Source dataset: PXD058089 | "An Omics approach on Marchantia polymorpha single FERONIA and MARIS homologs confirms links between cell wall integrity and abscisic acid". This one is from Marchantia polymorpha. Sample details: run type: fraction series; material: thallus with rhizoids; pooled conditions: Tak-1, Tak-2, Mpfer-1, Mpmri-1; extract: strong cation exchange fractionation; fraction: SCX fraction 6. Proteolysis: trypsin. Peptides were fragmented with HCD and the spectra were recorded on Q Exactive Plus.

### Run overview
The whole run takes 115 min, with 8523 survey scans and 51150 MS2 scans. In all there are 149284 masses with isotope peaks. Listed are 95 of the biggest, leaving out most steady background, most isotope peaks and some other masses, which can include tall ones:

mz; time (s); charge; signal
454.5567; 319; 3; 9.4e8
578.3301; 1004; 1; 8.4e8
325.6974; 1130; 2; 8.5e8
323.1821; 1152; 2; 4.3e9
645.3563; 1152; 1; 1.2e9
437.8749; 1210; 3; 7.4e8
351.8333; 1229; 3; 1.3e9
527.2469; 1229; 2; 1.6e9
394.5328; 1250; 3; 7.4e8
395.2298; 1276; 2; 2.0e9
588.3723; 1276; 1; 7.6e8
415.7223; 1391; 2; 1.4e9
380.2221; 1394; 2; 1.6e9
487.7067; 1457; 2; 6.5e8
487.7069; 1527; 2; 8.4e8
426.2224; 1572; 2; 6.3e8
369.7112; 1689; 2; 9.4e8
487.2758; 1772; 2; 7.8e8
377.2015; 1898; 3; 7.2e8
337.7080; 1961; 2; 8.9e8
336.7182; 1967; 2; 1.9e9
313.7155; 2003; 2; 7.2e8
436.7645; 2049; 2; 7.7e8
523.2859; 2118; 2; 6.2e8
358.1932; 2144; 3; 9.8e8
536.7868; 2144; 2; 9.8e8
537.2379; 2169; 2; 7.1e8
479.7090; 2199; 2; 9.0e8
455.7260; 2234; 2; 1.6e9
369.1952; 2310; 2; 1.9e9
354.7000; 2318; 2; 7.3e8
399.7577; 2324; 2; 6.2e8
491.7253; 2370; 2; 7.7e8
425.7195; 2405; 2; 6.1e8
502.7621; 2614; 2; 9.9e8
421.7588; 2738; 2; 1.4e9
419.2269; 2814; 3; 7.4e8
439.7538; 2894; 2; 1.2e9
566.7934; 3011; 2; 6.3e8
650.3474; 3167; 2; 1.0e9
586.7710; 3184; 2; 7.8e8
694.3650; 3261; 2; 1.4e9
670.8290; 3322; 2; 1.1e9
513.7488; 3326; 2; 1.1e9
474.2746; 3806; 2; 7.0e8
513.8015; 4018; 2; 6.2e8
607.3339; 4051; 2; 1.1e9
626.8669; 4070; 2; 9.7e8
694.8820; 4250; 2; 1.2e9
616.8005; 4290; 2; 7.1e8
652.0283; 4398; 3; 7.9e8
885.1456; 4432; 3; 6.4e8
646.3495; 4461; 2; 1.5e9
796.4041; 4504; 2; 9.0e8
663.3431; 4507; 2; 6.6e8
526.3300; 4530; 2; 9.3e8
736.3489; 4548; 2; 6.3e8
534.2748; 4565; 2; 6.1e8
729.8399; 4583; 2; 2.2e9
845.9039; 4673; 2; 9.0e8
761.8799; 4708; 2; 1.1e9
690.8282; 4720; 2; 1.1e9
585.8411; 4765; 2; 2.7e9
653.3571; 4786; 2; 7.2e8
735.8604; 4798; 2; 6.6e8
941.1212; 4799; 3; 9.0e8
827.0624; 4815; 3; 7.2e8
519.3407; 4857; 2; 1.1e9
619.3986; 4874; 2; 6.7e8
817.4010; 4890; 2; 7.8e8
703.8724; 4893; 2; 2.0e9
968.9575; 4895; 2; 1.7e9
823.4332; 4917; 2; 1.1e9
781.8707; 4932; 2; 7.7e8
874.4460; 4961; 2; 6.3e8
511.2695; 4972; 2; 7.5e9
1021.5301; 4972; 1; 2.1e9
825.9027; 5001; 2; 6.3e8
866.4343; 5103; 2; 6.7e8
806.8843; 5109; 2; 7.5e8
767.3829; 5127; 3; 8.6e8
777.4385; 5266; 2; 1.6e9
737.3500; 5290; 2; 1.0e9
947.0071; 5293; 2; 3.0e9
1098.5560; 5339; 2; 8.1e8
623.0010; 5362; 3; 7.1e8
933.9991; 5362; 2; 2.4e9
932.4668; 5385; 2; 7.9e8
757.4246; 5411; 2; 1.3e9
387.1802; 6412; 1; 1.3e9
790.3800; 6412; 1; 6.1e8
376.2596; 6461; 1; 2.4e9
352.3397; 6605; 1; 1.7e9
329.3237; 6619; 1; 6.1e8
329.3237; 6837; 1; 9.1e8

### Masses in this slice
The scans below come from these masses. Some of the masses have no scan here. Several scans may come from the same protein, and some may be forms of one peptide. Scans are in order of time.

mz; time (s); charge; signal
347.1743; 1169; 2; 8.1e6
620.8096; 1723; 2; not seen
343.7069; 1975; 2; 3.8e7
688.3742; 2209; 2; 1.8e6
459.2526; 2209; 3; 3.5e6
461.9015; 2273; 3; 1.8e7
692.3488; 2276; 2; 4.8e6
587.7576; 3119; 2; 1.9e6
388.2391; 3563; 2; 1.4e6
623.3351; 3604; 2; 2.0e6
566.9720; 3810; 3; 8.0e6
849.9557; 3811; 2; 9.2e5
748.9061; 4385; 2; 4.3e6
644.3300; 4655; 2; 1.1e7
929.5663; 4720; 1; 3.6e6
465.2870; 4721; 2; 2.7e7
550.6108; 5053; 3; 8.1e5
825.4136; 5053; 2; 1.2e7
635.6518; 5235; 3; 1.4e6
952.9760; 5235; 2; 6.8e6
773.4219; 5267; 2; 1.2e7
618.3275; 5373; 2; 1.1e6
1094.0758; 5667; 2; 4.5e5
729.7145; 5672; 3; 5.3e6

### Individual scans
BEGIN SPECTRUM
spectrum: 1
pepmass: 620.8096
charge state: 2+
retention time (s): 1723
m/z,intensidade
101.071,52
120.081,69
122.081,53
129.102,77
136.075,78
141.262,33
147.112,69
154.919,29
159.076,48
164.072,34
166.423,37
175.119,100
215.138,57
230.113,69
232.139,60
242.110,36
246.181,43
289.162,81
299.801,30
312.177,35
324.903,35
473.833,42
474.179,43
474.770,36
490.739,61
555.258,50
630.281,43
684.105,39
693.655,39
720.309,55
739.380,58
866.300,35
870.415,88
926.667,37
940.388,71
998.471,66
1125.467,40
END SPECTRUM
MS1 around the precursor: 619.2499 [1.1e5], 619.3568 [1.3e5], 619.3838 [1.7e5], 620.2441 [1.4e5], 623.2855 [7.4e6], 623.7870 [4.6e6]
Best candidate: IEQMQEAVHR (0.99)
Protein: Uncharacterized protein (MARPO_0012s0190, A0A2R6XJF7)
Fragment ions:
101.071,Q immonium
175.119,y1
215.138,a2
312.177,y2
490.739,y8-H2O²⁺
555.258,y9-H2O²⁺
630.281,b5
739.380,y6
870.415,y7
998.471,y8

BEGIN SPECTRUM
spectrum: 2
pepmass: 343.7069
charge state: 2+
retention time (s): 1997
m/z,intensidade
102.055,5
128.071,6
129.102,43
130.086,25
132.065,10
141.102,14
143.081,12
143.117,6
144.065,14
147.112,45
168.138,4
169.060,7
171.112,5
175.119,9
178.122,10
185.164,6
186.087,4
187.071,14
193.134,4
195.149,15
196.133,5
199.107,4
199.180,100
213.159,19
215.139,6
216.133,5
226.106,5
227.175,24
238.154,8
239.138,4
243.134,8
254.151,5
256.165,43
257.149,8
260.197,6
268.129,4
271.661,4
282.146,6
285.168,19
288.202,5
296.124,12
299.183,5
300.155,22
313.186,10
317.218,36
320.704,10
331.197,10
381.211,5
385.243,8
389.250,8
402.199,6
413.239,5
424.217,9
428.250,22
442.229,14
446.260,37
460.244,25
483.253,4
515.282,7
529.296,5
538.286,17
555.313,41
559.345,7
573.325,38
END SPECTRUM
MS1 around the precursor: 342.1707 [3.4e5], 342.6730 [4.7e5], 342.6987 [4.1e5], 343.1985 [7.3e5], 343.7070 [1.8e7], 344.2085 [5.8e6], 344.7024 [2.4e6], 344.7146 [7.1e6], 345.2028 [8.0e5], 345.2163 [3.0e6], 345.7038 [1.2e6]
Best candidate: no peptide assigned

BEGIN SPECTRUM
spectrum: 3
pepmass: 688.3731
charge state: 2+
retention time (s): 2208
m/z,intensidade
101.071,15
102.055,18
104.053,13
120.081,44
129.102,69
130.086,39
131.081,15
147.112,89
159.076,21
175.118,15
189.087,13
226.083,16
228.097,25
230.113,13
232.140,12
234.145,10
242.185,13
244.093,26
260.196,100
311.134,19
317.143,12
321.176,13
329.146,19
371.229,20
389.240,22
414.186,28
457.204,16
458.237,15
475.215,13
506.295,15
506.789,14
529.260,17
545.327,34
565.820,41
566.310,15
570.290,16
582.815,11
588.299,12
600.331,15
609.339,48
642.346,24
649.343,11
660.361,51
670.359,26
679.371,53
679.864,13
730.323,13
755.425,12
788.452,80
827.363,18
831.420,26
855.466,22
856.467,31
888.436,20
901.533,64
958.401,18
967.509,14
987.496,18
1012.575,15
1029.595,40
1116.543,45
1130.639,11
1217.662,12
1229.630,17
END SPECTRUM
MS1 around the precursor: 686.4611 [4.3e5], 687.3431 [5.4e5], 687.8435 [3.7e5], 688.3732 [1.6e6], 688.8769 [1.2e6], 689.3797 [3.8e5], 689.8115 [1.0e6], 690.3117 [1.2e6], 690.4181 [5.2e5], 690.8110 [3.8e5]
Best candidate: GTSTQIKDGVELK (0.99)
Protein: 6-phosphogluconolactonase (AXG93_1881s1220, A0A176W5F0)
Fragment ions:
101.071,Q immonium
102.055,E immonium
129.102,y1-H2O
130.086,y1-NH3
131.081,a2
147.112,y1
159.076,b2
189.087,internal TS
228.097,b3-H2O
230.113,internal TQ
242.185,y2-H2O
260.196,y2
317.143,internal STQ
329.146,b4-H2O
371.229,y3-H2O
389.240,y3
457.204,b5-H2O
475.215,b5
506.295,y9-H2O²⁺
506.789,y9-NH3²⁺
545.327,y5
565.820,y10²⁺
570.290,b6-H2O
588.299,b6
600.331,y11-H2O²⁺
609.339,y11²⁺
642.346,y6-H2O
660.361,y6
679.371,prec-H2O²⁺
679.864,prec-NH3²⁺
788.452,y7
831.420,b8
888.436,b9
901.533,y8
987.496,b10
1012.575,y9-NH3
1029.595,y9
1116.543,b11
1130.639,y10
1217.662,y11
1229.630,b12

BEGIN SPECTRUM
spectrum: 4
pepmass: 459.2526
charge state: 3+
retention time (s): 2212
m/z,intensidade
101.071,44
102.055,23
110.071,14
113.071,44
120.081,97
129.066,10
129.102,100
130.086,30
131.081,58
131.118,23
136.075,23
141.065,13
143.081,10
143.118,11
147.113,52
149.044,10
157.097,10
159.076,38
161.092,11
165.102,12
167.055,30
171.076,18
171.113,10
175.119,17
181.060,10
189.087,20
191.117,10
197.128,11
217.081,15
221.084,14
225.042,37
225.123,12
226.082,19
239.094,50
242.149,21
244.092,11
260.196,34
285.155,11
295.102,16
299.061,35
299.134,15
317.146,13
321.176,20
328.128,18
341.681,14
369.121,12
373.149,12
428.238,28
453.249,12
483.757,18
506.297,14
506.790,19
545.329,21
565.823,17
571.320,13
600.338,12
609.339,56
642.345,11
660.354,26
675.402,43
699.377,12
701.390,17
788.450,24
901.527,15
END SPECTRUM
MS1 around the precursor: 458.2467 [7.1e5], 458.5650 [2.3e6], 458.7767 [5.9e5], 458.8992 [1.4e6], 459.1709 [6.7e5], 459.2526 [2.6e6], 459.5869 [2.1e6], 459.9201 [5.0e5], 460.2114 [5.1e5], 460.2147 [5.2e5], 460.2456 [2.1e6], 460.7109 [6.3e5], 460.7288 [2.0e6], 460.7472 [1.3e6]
The same neutral mass as scan 3, in a different charge state and at about the same time. Shared peaks include scan 3's y1, y2, y5, y6, y7, y8, y10²⁺ and y11²⁺.
Best candidate: GTSTQIKDGVELK (0.99)
Protein: 6-phosphogluconolactonase (AXG93_1881s1220, A0A176W5F0)
Fragment ions:
101.071,Q immonium
102.055,E immonium
129.102,y1-H2O
130.086,y1-NH3
131.081,a2
141.065,b2-H2O
147.113,y1
159.076,b2
260.196,y2
299.134,internal STQ-H2O
317.146,internal STQ
453.249,prec-H2O³⁺
506.297,y9-H2O²⁺
506.790,y9-NH3²⁺
545.329,y5
565.823,y10²⁺
600.338,y11-H2O²⁺
609.339,y11²⁺
642.345,y6-H2O
660.354,y6
788.450,y7
901.527,y8

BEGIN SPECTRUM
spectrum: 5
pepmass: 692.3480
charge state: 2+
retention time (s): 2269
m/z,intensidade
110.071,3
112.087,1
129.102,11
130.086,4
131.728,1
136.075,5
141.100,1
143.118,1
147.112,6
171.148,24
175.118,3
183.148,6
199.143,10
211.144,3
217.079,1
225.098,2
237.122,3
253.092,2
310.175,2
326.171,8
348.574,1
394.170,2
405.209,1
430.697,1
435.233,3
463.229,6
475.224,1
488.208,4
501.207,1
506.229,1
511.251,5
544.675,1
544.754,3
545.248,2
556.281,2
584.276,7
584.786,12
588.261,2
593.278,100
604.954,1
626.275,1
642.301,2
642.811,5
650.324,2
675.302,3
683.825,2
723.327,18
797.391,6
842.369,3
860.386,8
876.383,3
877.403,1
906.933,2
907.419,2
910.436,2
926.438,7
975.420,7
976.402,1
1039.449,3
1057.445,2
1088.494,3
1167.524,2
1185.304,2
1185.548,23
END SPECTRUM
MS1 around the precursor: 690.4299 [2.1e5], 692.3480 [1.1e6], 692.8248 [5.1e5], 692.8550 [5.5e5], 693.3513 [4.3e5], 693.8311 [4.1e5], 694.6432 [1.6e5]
Best candidate: VVPLDHPDSNYK (0.99)
Protein: 6-phosphogluconolactonase (AXG93_1881s1220, A0A176W5F0)
Fragment ions:
110.071,H immonium
129.102,y1-H2O
130.086,y1-NH3
136.075,Y immonium
147.112,y1
171.148,a2
183.148,internal PL-CO
199.143,b2
211.144,internal PL
225.098,internal DH-CO
253.092,internal DH
310.175,y2
326.171,internal PLD
430.697,y7²⁺
463.229,internal PLDH
488.208,y8²⁺
511.251,y4
544.754,y9²⁺
584.276,y10-H2O²⁺
593.278,y10²⁺
626.275,y5
642.811,y11²⁺
723.327,y6
842.369,y7-H2O
860.386,y7
975.420,y8
1088.494,y9
1185.548,y10
Apparently also in the isolation window: TDGGKEFTC(cam)TLR [z=2] - y1 175.118, b2 217.079, b6 588.261, y5 650.324, y6 797.391, y7 926.438

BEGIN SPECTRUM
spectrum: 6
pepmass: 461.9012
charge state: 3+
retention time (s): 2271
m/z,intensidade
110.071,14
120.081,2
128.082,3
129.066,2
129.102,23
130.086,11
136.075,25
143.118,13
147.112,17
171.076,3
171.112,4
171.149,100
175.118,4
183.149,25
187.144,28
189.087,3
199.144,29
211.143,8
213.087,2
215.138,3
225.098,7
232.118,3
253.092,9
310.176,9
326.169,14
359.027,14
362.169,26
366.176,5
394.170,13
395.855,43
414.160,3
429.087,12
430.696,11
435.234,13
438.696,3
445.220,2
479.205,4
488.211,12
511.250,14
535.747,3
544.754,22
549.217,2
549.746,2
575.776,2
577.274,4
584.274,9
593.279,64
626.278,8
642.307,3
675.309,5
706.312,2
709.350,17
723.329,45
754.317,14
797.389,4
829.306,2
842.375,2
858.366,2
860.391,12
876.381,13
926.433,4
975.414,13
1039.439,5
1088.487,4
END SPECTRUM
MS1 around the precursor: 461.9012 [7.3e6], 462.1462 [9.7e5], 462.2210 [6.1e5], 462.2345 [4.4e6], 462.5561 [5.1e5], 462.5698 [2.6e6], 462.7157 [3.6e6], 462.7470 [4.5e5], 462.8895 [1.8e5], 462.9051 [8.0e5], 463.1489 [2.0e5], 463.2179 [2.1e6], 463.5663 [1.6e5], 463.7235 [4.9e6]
The same neutral mass as scan 5, in a different charge state and at about the same time. Shared peaks include scan 5's y5, y6, y7, y7²⁺, y8, y8²⁺, y9²⁺ and y10²⁺.
Best candidate: VVPLDHPDSNYK (0.99)
Protein: 6-phosphogluconolactonase (AXG93_1881s1220, A0A176W5F0)
Fragment ions:
110.071,H immonium
129.102,y1-H2O
130.086,y1-NH3
136.075,Y immonium
147.112,y1
171.149,a2
183.149,internal PL-CO
199.144,b2
211.143,internal PL
213.087,internal PD
225.098,internal DH-CO
253.092,internal DH
310.176,y2
326.169,internal PLD
362.169,y6²⁺
366.176,internal LDH
395.855,y10³⁺
414.160,internal PDSN
430.696,y7²⁺
479.205,y8-H2O²⁺
488.211,y8²⁺
511.250,y4
535.747,y9-H2O²⁺
544.754,y9²⁺
584.274,y10-H2O²⁺
593.279,y10²⁺
626.278,y5
675.309,internal PLDHPD
723.329,y6
842.375,y7-H2O
860.391,y7
975.414,y8

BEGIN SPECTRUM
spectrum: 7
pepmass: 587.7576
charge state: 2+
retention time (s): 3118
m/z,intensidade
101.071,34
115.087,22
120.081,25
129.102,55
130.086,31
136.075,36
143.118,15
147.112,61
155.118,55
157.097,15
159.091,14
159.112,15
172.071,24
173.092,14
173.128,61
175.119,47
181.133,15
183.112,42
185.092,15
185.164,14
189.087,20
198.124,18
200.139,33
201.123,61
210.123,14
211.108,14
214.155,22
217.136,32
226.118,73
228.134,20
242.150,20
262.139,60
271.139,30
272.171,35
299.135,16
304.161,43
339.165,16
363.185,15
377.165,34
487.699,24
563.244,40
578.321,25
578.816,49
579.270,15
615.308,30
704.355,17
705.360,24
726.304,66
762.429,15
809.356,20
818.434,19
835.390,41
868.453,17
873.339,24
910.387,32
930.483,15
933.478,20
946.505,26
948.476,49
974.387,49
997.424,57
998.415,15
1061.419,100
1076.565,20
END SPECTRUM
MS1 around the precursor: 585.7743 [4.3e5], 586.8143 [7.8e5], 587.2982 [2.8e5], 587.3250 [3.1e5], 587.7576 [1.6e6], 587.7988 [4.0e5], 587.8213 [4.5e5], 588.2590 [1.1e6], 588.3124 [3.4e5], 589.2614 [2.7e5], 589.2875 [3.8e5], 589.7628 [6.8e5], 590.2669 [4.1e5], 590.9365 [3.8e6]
Best candidate: ISTM(ox)YWDDK (0.99)
Protein: Uncharacterized protein (MARPO_0012s0190, A0A2R6XJF7)
Fragment ions:
129.102,y1-H2O
130.086,y1-NH3
136.075,Y immonium
147.112,y1
159.091,W immonium
173.128,a2
183.112,b2-H2O
201.123,b2
262.139,y2
377.165,y3
487.699,y7²⁺
563.244,y4
726.304,y5
873.339,y6
910.387,y7-CH4SO
974.387,y7
997.424,y8-CH4SO
1061.419,y8

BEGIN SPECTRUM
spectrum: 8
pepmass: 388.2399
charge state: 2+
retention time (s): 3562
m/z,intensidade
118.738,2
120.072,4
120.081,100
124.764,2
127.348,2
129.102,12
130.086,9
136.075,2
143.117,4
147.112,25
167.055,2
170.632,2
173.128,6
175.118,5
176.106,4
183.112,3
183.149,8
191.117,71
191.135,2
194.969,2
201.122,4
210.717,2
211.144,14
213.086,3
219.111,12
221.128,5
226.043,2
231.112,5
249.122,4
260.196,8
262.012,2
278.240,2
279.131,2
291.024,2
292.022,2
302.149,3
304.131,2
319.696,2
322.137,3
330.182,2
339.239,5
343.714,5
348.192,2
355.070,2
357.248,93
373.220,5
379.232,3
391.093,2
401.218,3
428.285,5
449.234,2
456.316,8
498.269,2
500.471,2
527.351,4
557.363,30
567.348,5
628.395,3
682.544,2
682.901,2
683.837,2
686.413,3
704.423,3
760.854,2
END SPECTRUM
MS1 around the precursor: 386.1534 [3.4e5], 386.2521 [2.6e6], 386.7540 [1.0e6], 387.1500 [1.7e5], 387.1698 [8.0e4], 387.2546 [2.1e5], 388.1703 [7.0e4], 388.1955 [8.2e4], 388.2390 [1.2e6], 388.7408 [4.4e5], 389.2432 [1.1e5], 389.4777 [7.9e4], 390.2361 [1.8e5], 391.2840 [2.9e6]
Best candidate: AFTVPLK (0.99)
Protein: Protein kinase domain-containing protein (AXG93_3217s1740, A0A176VZ34)
Fragment ions:
120.081,F immonium
129.102,y1-H2O
130.086,y1-NH3
147.112,y1
173.128,internal TV-CO
183.112,internal TV-H2O
183.149,internal PL-CO
191.117,a2
201.122,internal TV
211.144,internal PL
219.111,b2
221.128,internal FT-CO
231.112,internal FT-H2O
249.122,internal FT
260.196,y2
302.149,b3-H2O
330.182,internal FTV-H2O
339.239,y3-H2O
343.714,y6-H2O²⁺
348.192,internal FTV
357.248,y3
379.232,prec-H2O²⁺
401.218,b4-H2O
456.316,y4
498.269,b5-H2O
557.363,y5

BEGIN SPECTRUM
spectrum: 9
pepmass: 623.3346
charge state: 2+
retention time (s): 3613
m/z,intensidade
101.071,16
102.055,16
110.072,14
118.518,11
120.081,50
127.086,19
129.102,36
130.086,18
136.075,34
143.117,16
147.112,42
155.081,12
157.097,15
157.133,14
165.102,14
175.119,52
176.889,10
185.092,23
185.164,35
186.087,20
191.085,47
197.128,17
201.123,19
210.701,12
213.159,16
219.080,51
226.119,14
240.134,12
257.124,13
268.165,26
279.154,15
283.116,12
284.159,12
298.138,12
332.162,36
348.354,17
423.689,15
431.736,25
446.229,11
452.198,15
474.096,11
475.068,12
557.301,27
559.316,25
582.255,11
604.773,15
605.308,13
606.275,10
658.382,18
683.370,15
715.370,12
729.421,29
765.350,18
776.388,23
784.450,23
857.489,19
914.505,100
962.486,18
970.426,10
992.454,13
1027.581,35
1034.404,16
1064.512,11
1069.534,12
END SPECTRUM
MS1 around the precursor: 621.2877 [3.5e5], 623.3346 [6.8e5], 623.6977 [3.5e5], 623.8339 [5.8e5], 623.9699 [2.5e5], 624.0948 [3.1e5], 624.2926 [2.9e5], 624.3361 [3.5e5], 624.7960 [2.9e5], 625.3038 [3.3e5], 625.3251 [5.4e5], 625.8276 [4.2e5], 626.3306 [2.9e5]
Best candidate: M(ox)ALGQAVLAAER (0.99)
Protein: Uncharacterized protein (MARPO_0012s0190, A0A2R6XJF7)
Fragment ions:
101.071,Q immonium
102.055,E immonium
155.081,b2-CH4SO
175.119,y1
191.085,a2
219.080,b2
257.124,internal GQA
268.165,b3-CH4SO
332.162,b3
446.229,y4
559.316,y5
658.382,y6
729.421,y7
857.489,y8
914.505,y9
1027.581,y10

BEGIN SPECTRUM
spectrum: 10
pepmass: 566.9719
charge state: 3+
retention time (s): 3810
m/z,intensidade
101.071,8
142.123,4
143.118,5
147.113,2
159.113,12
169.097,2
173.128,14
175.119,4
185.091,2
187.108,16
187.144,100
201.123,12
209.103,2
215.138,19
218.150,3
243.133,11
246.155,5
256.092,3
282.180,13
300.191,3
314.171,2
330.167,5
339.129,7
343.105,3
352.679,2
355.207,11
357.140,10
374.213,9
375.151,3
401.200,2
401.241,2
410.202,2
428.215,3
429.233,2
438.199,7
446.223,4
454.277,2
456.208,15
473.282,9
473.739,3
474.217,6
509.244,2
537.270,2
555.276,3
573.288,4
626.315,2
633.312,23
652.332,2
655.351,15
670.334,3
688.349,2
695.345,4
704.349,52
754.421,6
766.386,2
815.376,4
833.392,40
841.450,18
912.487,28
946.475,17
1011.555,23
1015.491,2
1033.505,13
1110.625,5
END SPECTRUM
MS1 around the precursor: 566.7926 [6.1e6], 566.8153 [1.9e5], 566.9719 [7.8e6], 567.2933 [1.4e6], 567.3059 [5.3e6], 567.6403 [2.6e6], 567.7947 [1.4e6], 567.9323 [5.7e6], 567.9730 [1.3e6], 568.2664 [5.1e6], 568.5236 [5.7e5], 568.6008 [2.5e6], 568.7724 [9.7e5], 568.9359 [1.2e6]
Best candidate: TIN(deam)GTTVVASVSNVHAK (0.98)
Protein: Uncharacterized protein (MARPO_0012s0190, A0A2R6XJF7)
Fragment ions:
147.113,y1
159.113,internal SV-CO
169.097,internal SV-H2O
187.108,internal SV
187.144,a2
201.123,y2-NH3
209.103,internal HA
215.138,b2
218.150,y2
282.180,internal TVV-H2O
300.191,internal TVV
330.167,b3
355.207,y3
375.151,internal N(deam)GTT
401.241,internal TTVV
454.277,y4
655.351,y6
670.334,b7-H2O
688.349,b7
754.421,y7
841.450,y8
912.487,y9
1011.555,y10
1110.625,y11

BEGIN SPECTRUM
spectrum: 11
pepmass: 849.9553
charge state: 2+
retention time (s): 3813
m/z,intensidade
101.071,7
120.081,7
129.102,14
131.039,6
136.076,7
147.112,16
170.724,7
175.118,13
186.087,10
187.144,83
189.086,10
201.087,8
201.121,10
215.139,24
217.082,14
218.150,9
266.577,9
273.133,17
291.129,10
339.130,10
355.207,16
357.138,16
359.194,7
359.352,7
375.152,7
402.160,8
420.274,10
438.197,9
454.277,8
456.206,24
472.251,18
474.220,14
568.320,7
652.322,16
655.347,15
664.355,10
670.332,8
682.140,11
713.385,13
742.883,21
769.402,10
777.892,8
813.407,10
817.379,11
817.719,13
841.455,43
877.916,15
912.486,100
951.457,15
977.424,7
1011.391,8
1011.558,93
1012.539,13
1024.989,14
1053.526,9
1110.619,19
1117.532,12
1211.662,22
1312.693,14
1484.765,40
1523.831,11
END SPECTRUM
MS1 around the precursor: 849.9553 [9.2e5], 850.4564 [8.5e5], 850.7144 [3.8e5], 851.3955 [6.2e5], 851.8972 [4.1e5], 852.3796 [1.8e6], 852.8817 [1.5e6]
The same neutral mass as scan 10, at another charge and at about the same time. The peaks in common include scan 10's y2, y3, y4, y6, y8, y9, y10 and y11.
Best candidate: TIN(deam)GTTVVASVSNVHAK (0.90)
Protein: Uncharacterized protein (MARPO_0012s0190, A0A2R6XJF7)
Fragment ions:
129.102,y1-H2O
147.112,y1
187.144,a2
201.121,y2-NH3
215.139,b2
218.150,y2
355.207,y3
359.194,internal GTTV
375.152,internal N(deam)GTT
454.277,y4
568.320,y5
655.347,y6
670.332,b7-H2O
742.883,y15²⁺
769.402,b8-H2O
841.455,y8
912.486,y9
1011.558,y10
1110.619,y11
1211.662,y12
1484.765,y15

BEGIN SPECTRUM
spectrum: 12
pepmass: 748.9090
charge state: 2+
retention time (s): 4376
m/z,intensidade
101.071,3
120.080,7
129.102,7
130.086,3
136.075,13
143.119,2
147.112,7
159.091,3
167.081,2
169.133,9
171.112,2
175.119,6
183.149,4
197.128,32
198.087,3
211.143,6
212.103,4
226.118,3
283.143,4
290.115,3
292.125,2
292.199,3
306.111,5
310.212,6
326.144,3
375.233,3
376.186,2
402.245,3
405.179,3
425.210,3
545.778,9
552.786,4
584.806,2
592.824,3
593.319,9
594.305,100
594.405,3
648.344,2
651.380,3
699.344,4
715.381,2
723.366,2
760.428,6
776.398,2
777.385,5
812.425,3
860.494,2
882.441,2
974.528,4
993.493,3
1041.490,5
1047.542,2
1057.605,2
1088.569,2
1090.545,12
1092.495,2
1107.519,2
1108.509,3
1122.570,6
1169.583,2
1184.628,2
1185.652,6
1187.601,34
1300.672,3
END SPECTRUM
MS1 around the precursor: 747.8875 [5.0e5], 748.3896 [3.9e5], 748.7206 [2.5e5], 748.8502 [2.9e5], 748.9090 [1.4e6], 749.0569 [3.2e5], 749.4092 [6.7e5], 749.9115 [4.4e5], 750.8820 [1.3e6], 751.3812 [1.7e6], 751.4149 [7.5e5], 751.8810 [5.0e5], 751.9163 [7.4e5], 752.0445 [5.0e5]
Best candidate: VPIPPGNVYAINDK (0.99)
Protein: 6-phosphogluconolactonase (AXG93_1881s1220, A0A176W5F0)
Fragment ions:
129.102,y1-H2O
130.086,y1-NH3
136.075,Y immonium
147.112,y1
169.133,a2
183.149,internal PI-CO
197.128,b2
211.143,internal PI
292.199,b3-H2O
310.212,b3
376.186,y3
545.778,y10²⁺
594.305,y11²⁺
723.366,y6
993.493,y9
1090.545,y10
1169.583,y11-H2O
1187.601,y11

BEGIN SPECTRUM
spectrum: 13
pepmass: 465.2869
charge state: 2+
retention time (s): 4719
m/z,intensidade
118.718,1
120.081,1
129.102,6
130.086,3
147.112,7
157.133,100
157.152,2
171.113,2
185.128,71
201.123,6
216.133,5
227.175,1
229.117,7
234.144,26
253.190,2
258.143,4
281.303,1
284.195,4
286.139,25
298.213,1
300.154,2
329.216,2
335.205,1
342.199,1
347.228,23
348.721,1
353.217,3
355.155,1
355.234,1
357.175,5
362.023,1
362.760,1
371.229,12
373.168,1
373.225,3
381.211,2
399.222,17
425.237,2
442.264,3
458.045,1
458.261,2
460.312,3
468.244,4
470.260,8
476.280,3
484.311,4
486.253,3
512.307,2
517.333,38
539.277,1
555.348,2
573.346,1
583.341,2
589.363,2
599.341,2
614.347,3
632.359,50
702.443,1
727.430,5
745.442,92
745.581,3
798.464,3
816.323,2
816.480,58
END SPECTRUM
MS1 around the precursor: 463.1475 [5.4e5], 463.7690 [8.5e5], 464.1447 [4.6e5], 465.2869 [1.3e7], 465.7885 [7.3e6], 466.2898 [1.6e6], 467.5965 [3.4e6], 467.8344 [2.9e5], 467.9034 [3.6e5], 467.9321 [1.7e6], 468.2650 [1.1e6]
Best candidate: LALDGLLSK (0.99)
Protein: 6-phosphogluconolactonase (AXG93_1881s1220, A0A176W5F0)
Fragment ions:
129.102,y1-H2O
130.086,y1-NH3
147.112,y1
157.133,a2
171.113,internal GL
185.128,b2
201.123,internal LS
216.133,y2-H2O
227.175,internal LL
229.117,internal LD
234.144,y2
284.195,internal GLL
286.139,internal LDG
298.213,b3
300.154,internal ALD
329.216,y3-H2O
347.228,y3
357.175,internal ALDG
371.229,internal GLLS
373.225,y7²⁺
399.222,internal LDGL
442.264,a5
460.312,y4
470.260,b5
517.333,y5
555.348,a6
583.341,b6
614.347,y6-H2O
632.359,y6
727.430,y7-H2O
745.442,y7
798.464,y8-H2O
816.480,y8

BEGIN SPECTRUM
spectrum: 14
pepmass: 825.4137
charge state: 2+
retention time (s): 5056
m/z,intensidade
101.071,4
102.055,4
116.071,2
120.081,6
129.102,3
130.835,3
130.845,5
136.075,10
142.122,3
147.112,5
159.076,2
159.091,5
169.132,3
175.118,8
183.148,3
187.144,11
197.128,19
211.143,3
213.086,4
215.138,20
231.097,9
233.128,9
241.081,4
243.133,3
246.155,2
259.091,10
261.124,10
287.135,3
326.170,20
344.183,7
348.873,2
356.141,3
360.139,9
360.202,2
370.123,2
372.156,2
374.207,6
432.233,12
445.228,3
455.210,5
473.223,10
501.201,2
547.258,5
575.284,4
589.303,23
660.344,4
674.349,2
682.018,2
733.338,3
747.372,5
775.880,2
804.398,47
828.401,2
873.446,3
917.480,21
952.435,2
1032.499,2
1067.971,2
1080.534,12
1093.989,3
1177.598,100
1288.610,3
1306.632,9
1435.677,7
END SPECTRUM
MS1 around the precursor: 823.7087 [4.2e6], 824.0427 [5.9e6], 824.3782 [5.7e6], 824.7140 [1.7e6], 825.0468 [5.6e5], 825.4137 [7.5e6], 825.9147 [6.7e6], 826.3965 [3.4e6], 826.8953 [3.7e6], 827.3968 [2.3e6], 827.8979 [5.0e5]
Best candidate: LTEEPYLGSIDWAR (0.99)
Protein: 6-phosphogluconolactonase (AXG93_1881s1220, A0A176W5F0)
Fragment ions:
102.055,E immonium
136.075,Y immonium
159.091,W immonium
175.118,y1
187.144,a2
197.128,b2-H2O
213.086,internal TE-H2O
215.138,b2
231.097,internal TE
233.128,internal PY-CO
241.081,internal EE-H2O
246.155,y2
259.091,internal EE
261.124,internal PY
326.170,b3-H2O
344.183,b3
356.141,internal EEP
360.139,internal TEE
374.207,internal PYL
432.233,y3
445.228,a4
455.210,b4-H2O
473.223,b4
547.258,y4
589.303,y10²⁺
660.344,y5
733.338,b6
747.372,y6
804.398,y7
828.401,b7-H2O
917.480,y8
1080.534,y9
1177.598,y10
1288.610,y11-H2O
1306.632,y11
1435.677,y12

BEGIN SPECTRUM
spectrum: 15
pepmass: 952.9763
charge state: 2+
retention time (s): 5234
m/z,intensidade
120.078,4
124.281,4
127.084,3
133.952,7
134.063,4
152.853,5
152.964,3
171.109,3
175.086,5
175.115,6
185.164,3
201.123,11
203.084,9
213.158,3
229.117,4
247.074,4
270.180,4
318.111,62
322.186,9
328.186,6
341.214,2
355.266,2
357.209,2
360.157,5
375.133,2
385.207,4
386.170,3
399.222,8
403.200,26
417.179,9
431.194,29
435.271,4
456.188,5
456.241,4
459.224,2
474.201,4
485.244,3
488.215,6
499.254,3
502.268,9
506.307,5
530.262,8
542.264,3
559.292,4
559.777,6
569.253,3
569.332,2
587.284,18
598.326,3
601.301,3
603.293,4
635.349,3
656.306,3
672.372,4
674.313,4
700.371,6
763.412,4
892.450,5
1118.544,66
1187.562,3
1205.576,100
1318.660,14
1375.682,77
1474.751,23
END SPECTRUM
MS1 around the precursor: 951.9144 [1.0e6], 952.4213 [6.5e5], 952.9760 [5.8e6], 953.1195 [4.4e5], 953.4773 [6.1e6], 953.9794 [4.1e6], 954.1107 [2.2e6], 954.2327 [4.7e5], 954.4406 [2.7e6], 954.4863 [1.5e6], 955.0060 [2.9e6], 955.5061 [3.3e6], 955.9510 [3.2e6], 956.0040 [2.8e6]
Best candidate: AMDIVGISPEEQEAIFR (0.99)
Protein: Uncharacterized protein (MARPO_0012s0190, A0A2R6XJF7)
Fragment ions:
120.078,F immonium
185.164,internal IV-CO
201.123,internal IS
203.084,b2
213.158,internal IV
229.117,internal DI
247.074,internal MD
270.180,internal IVG
318.111,b3
322.186,y2
328.186,internal DIV
360.157,internal MDI
385.207,internal DIVG
403.200,a4
431.194,b4
435.271,y3
459.224,internal MDIV
502.268,a5
506.307,y4
530.262,b5
559.292,a6
559.777,y9²⁺
587.284,b6
603.293,y10²⁺
635.349,y5
672.372,a7
700.371,b7
763.412,y6
892.450,y7
1118.544,y9
1187.562,y10-H2O
1205.576,y10
1318.660,y11
1375.682,y12
1474.751,y13

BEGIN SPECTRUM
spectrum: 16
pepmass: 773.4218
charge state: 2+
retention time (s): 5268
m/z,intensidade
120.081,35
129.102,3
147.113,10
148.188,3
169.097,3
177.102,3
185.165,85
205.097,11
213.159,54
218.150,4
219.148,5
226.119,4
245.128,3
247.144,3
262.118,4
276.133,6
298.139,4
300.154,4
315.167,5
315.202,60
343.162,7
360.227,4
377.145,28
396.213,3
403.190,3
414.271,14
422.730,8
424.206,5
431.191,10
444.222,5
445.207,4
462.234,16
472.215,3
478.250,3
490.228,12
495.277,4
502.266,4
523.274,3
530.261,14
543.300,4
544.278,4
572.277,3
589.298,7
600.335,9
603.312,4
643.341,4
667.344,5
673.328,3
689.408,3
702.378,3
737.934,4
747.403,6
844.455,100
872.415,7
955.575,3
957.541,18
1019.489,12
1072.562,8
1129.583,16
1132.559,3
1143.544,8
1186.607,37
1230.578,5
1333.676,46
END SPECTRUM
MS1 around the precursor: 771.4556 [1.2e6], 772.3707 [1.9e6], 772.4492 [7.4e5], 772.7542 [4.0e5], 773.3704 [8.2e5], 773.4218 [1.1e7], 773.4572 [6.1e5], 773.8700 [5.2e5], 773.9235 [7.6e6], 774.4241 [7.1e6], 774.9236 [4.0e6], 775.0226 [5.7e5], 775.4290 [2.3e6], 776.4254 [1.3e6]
Best candidate: LVFGGDLPFGEVPAK (0.99)
Protein: 6-phosphogluconolactonase (AXG93_1881s1220, A0A176W5F0)
Fragment ions:
120.081,F immonium
129.102,y1-H2O
147.113,y1
169.097,internal PA
177.102,internal FG-CO
185.165,a2
205.097,internal FG
213.159,b2
218.150,y2
219.148,internal VF-CO
245.128,internal PF
247.144,internal VF
262.118,internal FGG
315.202,y3
343.162,internal GGDL
360.227,b3
377.145,internal FGGD
414.271,y4
422.730,y8²⁺
431.191,internal PFGE
530.261,internal PFGEV
589.298,b6
600.335,y6
667.344,y13²⁺
702.378,b7
747.403,y7
844.455,y8
957.541,y9
1072.562,y10
1129.583,y11
1132.559,b11
1186.607,y12
1333.676,y13

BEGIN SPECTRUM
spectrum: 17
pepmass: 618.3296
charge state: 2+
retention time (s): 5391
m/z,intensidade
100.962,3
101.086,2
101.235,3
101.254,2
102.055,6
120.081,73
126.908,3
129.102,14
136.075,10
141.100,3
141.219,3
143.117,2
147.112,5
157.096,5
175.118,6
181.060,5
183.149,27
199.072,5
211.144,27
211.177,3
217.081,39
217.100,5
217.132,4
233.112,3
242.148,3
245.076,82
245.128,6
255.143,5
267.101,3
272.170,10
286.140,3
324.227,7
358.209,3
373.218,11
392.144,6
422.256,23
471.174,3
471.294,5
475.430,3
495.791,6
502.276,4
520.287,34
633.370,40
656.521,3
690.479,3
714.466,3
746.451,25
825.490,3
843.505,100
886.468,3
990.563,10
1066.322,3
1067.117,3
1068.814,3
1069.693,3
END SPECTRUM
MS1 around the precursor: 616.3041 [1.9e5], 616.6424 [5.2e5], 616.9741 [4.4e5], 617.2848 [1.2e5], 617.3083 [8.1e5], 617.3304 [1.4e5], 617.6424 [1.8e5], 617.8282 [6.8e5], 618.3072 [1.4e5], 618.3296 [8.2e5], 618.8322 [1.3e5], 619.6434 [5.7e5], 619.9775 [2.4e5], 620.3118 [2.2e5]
Best candidate: DEFPLLFTPR selected as M+1 (0.99)
Protein: SSUH2-like protein (AXG93_698s1090, A0A176VEW3)
Fragment ions:
102.055,E immonium
120.081,F immonium
175.118,y1
183.149,internal PL-CO
211.144,internal PL
217.081,a2
217.132,internal FP-CO
245.076,b2
245.128,internal FP
255.143,y2-NH3
272.170,y2
324.227,internal PLL
358.209,internal FPL
373.218,y3
392.144,b3
422.256,y7²⁺
471.294,internal FPLL
495.791,y8²⁺
502.276,y4-H2O
520.287,y4
633.370,y5
746.451,y6
825.490,y7-H2O
843.505,y7

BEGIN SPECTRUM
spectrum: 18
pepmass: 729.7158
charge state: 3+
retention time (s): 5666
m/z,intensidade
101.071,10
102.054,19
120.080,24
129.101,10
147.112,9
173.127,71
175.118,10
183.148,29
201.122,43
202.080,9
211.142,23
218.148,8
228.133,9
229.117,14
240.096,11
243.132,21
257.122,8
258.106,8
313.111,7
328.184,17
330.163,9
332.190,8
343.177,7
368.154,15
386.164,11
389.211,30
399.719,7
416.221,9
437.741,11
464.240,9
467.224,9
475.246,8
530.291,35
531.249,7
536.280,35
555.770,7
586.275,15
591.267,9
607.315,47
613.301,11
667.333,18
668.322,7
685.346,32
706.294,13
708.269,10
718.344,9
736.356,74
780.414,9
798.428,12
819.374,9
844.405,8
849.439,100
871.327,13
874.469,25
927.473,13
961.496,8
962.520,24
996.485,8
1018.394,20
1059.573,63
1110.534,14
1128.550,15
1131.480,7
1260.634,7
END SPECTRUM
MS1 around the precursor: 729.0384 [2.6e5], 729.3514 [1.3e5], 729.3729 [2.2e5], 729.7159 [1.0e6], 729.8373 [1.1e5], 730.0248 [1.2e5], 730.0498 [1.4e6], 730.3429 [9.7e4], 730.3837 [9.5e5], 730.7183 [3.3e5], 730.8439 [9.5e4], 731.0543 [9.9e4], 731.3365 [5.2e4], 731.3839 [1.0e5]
Best candidate: TVEQQVLESNPLLEAFGNAK (0.99)
Protein: Uncharacterized protein (MARPO_0012s0190, A0A2R6XJF7)
Fragment ions:
101.071,Q immonium
102.054,E immonium
120.080,F immonium
129.101,y1-H2O
147.112,y1
173.127,a2
183.148,internal PL-CO
201.122,b2
202.080,internal SN
211.142,internal PL
218.148,y2
228.133,internal QV
229.117,internal VE
240.096,internal EQ-H2O
243.132,internal LE
257.122,internal QQ
258.106,internal EQ
330.163,b3
332.190,y3
368.154,internal EQQ-H2O
386.164,internal EQQ
389.211,y4
416.221,y8-H2O²⁺
530.291,y10²⁺
536.280,y5
586.275,b5
607.315,y6
667.333,b6-H2O
668.322,b6-NH3
685.346,b6
718.344,y7-H2O
736.356,y7
780.414,b7-H2O
798.428,b7
849.439,y8
927.473,b8
962.520,y9
996.485,b9-H2O
1059.573,y10
1110.534,b10-H2O
1128.550,b10

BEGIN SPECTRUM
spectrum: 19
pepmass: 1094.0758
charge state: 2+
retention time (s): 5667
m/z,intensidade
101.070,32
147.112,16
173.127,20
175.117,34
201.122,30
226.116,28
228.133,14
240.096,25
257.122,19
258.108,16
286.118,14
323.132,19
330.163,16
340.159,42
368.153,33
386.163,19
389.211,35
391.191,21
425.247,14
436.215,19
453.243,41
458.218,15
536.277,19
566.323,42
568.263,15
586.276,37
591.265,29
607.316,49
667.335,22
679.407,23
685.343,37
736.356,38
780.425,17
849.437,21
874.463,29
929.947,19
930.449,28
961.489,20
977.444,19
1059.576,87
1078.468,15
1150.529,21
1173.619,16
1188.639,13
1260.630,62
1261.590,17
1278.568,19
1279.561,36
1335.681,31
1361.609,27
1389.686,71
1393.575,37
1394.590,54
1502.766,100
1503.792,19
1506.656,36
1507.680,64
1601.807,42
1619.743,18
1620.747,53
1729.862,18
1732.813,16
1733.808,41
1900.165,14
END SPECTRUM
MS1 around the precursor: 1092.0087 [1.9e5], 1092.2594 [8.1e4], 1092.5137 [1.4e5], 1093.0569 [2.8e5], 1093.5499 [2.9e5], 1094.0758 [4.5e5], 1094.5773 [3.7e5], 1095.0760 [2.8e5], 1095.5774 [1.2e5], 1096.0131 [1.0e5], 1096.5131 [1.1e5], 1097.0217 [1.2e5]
The same neutral mass as scan 18, at another charge and at about the same time. Recurring here: scan 18's b6, y1, y4, y5, y6, y7, y8 and y10.
Best candidate: TVEQQVLESNPLLEAFGNAK (0.90)
Protein: Uncharacterized protein (MARPO_0012s0190, A0A2R6XJF7)
Fragment ions:
101.070,Q immonium
147.112,y1
173.127,a2
201.122,b2
330.163,b3
368.153,internal EQQ-H2O
386.163,internal EQQ
389.211,y4
458.218,b4
536.277,y5
568.263,b5-H2O
586.276,b5
607.316,y6
667.335,b6-H2O
685.343,b6
736.356,y7
780.425,b7-H2O
849.437,y8
1059.576,y10
1173.619,y11
1260.630,y12
1389.686,y13
1502.766,y14

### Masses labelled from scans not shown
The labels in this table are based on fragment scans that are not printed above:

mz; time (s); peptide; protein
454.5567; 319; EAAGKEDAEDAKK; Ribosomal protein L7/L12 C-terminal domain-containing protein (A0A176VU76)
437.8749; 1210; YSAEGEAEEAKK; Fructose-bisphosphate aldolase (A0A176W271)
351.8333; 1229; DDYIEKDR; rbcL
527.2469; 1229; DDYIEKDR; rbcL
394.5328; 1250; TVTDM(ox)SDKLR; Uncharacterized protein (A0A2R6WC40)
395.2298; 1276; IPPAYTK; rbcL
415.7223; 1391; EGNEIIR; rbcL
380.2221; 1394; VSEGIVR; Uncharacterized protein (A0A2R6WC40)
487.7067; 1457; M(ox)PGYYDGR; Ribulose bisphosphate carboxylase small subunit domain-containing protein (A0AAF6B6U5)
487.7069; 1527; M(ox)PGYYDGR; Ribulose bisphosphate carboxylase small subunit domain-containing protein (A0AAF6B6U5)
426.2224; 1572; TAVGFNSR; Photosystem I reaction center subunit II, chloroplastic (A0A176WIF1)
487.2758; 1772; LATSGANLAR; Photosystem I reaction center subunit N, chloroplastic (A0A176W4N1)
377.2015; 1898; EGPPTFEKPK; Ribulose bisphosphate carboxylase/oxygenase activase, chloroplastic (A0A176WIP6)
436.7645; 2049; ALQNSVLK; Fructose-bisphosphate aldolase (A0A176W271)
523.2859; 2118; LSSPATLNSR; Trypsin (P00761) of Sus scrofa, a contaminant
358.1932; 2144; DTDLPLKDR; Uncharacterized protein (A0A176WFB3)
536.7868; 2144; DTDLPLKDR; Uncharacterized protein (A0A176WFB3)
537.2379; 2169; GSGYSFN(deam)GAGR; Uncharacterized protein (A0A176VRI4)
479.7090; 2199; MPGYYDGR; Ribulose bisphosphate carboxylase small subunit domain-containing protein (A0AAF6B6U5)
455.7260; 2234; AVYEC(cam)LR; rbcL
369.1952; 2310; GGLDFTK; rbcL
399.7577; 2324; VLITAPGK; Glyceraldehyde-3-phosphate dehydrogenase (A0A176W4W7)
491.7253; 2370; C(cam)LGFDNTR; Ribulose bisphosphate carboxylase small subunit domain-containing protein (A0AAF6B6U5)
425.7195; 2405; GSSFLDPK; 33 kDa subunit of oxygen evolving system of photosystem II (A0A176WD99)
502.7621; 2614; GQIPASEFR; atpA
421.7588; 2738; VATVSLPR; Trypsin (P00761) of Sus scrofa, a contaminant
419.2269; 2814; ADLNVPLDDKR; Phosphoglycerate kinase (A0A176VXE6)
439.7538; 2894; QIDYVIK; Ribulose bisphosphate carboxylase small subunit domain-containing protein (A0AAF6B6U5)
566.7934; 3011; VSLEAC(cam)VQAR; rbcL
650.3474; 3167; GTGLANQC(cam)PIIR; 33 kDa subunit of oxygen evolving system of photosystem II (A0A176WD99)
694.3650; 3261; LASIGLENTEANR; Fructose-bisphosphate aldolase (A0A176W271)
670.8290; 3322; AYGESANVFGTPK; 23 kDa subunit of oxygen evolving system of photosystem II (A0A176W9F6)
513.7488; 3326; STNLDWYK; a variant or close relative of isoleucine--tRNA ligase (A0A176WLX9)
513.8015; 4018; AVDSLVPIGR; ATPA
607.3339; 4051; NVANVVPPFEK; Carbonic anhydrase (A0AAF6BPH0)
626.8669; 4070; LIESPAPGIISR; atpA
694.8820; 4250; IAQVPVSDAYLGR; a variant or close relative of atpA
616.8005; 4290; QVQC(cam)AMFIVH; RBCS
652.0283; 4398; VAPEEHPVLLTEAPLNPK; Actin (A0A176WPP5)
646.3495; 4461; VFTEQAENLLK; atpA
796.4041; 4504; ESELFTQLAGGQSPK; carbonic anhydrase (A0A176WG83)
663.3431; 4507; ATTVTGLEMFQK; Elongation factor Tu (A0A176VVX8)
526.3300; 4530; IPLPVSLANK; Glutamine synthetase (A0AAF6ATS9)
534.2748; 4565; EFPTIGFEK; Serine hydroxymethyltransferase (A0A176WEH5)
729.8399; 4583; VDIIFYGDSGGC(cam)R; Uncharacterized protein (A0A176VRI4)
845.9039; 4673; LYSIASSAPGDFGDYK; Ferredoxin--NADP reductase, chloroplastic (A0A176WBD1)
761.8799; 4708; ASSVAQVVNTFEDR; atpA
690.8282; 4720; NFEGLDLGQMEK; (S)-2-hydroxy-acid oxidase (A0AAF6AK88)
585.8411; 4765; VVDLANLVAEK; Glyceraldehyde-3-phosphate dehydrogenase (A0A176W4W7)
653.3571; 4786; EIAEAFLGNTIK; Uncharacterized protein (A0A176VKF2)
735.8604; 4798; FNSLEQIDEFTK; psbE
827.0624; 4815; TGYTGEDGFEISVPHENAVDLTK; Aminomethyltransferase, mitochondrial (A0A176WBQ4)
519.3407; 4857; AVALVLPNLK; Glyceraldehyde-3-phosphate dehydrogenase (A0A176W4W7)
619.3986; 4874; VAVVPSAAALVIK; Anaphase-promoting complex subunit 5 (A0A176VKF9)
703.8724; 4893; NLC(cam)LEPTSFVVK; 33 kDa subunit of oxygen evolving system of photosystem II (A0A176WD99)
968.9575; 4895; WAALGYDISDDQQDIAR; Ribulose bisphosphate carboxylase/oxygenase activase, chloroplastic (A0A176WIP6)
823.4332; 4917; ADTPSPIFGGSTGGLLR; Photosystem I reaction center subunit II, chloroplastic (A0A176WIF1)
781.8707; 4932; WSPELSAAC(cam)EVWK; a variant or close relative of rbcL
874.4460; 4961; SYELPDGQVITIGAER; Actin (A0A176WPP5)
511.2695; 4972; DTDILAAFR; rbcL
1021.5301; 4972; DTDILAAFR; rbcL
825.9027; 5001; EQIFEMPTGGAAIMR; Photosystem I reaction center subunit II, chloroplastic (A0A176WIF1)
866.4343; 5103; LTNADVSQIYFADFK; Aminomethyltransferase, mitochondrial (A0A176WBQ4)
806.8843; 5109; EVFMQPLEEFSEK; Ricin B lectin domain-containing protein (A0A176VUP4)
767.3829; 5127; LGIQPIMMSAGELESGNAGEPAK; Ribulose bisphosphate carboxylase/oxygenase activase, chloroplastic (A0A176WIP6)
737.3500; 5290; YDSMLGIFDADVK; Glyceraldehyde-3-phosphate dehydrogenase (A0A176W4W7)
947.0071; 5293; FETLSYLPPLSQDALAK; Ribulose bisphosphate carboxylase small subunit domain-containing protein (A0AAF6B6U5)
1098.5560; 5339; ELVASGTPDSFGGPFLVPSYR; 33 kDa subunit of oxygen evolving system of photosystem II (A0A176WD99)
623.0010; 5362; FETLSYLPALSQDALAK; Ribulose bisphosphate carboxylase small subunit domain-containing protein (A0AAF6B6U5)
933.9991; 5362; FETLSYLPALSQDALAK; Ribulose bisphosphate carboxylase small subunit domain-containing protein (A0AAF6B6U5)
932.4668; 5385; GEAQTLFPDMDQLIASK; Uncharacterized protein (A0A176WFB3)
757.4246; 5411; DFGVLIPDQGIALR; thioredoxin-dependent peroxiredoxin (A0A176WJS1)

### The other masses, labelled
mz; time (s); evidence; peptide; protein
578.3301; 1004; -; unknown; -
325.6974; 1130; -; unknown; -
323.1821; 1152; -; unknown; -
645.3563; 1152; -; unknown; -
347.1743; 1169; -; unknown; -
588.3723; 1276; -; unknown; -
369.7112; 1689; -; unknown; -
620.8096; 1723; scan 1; IEQMQEAVHR; Uncharacterized protein (A0A2R6XJF7)
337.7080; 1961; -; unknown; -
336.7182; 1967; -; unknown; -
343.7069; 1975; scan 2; unknown; -
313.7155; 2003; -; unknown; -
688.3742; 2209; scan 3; GTSTQIKDGVELK; 6-phosphogluconolactonase (A0A176W5F0)
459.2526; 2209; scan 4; GTSTQIKDGVELK; 6-phosphogluconolactonase (A0A176W5F0)
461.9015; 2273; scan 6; VVPLDHPDSNYK; 6-phosphogluconolactonase (A0A176W5F0)
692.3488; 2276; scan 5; VVPLDHPDSNYK; 6-phosphogluconolactonase (A0A176W5F0)
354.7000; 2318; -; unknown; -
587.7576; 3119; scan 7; ISTM(ox)YWDDK; Uncharacterized protein (A0A2R6XJF7)
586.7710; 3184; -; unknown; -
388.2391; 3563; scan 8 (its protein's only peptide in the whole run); AFTVPLK; Protein kinase domain-containing protein (A0A176VZ34) (rests on one peptide)
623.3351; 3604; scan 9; M(ox)ALGQAVLAAER; Uncharacterized protein (A0A2R6XJF7)
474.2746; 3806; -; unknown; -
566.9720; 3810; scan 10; TIN(deam)GTTVVASVSNVHAK; Uncharacterized protein (A0A2R6XJF7)
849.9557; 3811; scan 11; TIN(deam)GTTVVASVSNVHAK; Uncharacterized protein (A0A2R6XJF7)
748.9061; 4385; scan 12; VPIPPGNVYAINDK; 6-phosphogluconolactonase (A0A176W5F0)
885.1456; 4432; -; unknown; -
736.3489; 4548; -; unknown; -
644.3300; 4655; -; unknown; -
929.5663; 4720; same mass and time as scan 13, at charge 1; LALDGLLSK; 6-phosphogluconolactonase (A0A176W5F0)
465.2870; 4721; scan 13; LALDGLLSK; 6-phosphogluconolactonase (A0A176W5F0)
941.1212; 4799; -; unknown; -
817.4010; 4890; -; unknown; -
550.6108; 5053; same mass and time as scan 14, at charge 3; LTEEPYLGSIDWAR; 6-phosphogluconolactonase (A0A176W5F0)
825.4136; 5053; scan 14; LTEEPYLGSIDWAR; 6-phosphogluconolactonase (A0A176W5F0)
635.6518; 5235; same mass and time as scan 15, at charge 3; AMDIVGISPEEQEAIFR; Uncharacterized protein (A0A2R6XJF7)
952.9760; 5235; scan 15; AMDIVGISPEEQEAIFR; Uncharacterized protein (A0A2R6XJF7)
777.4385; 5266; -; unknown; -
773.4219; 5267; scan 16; LVFGGDLPFGEVPAK; 6-phosphogluconolactonase (A0A176W5F0)
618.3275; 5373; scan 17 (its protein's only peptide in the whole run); DEFPLLFTPR selected as M+1; SSUH2-like protein (A0A176VEW3) (rests on one peptide)
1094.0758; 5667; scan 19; TVEQQVLESNPLLEAFGNAK; Uncharacterized protein (A0A2R6XJF7)
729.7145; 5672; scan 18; TVEQQVLESNPLLEAFGNAK; Uncharacterized protein (A0A2R6XJF7)
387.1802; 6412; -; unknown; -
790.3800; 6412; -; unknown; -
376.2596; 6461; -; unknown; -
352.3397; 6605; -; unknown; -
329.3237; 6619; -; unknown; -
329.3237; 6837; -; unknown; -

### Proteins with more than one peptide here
- Scans 1, 7, 9, 10, 11, 15, 18 and 19: 6 peptides of Uncharacterized protein (MARPO_0012s0190, A0A2R6XJF7). These scans cover residues 38-54, 185-204, 303-319, 952-963, 1026-1035 and 1451-1459 of its 1836 residues.
- Scans 3, 4, 5, 6, 12, 13, 14 and 16: 6 peptides of 6-phosphogluconolactonase (AXG93_1881s1220, A0A176W5F0). These scans cover residues 80-92, 138-151, 161-195 and 301-315 of its 336 residues.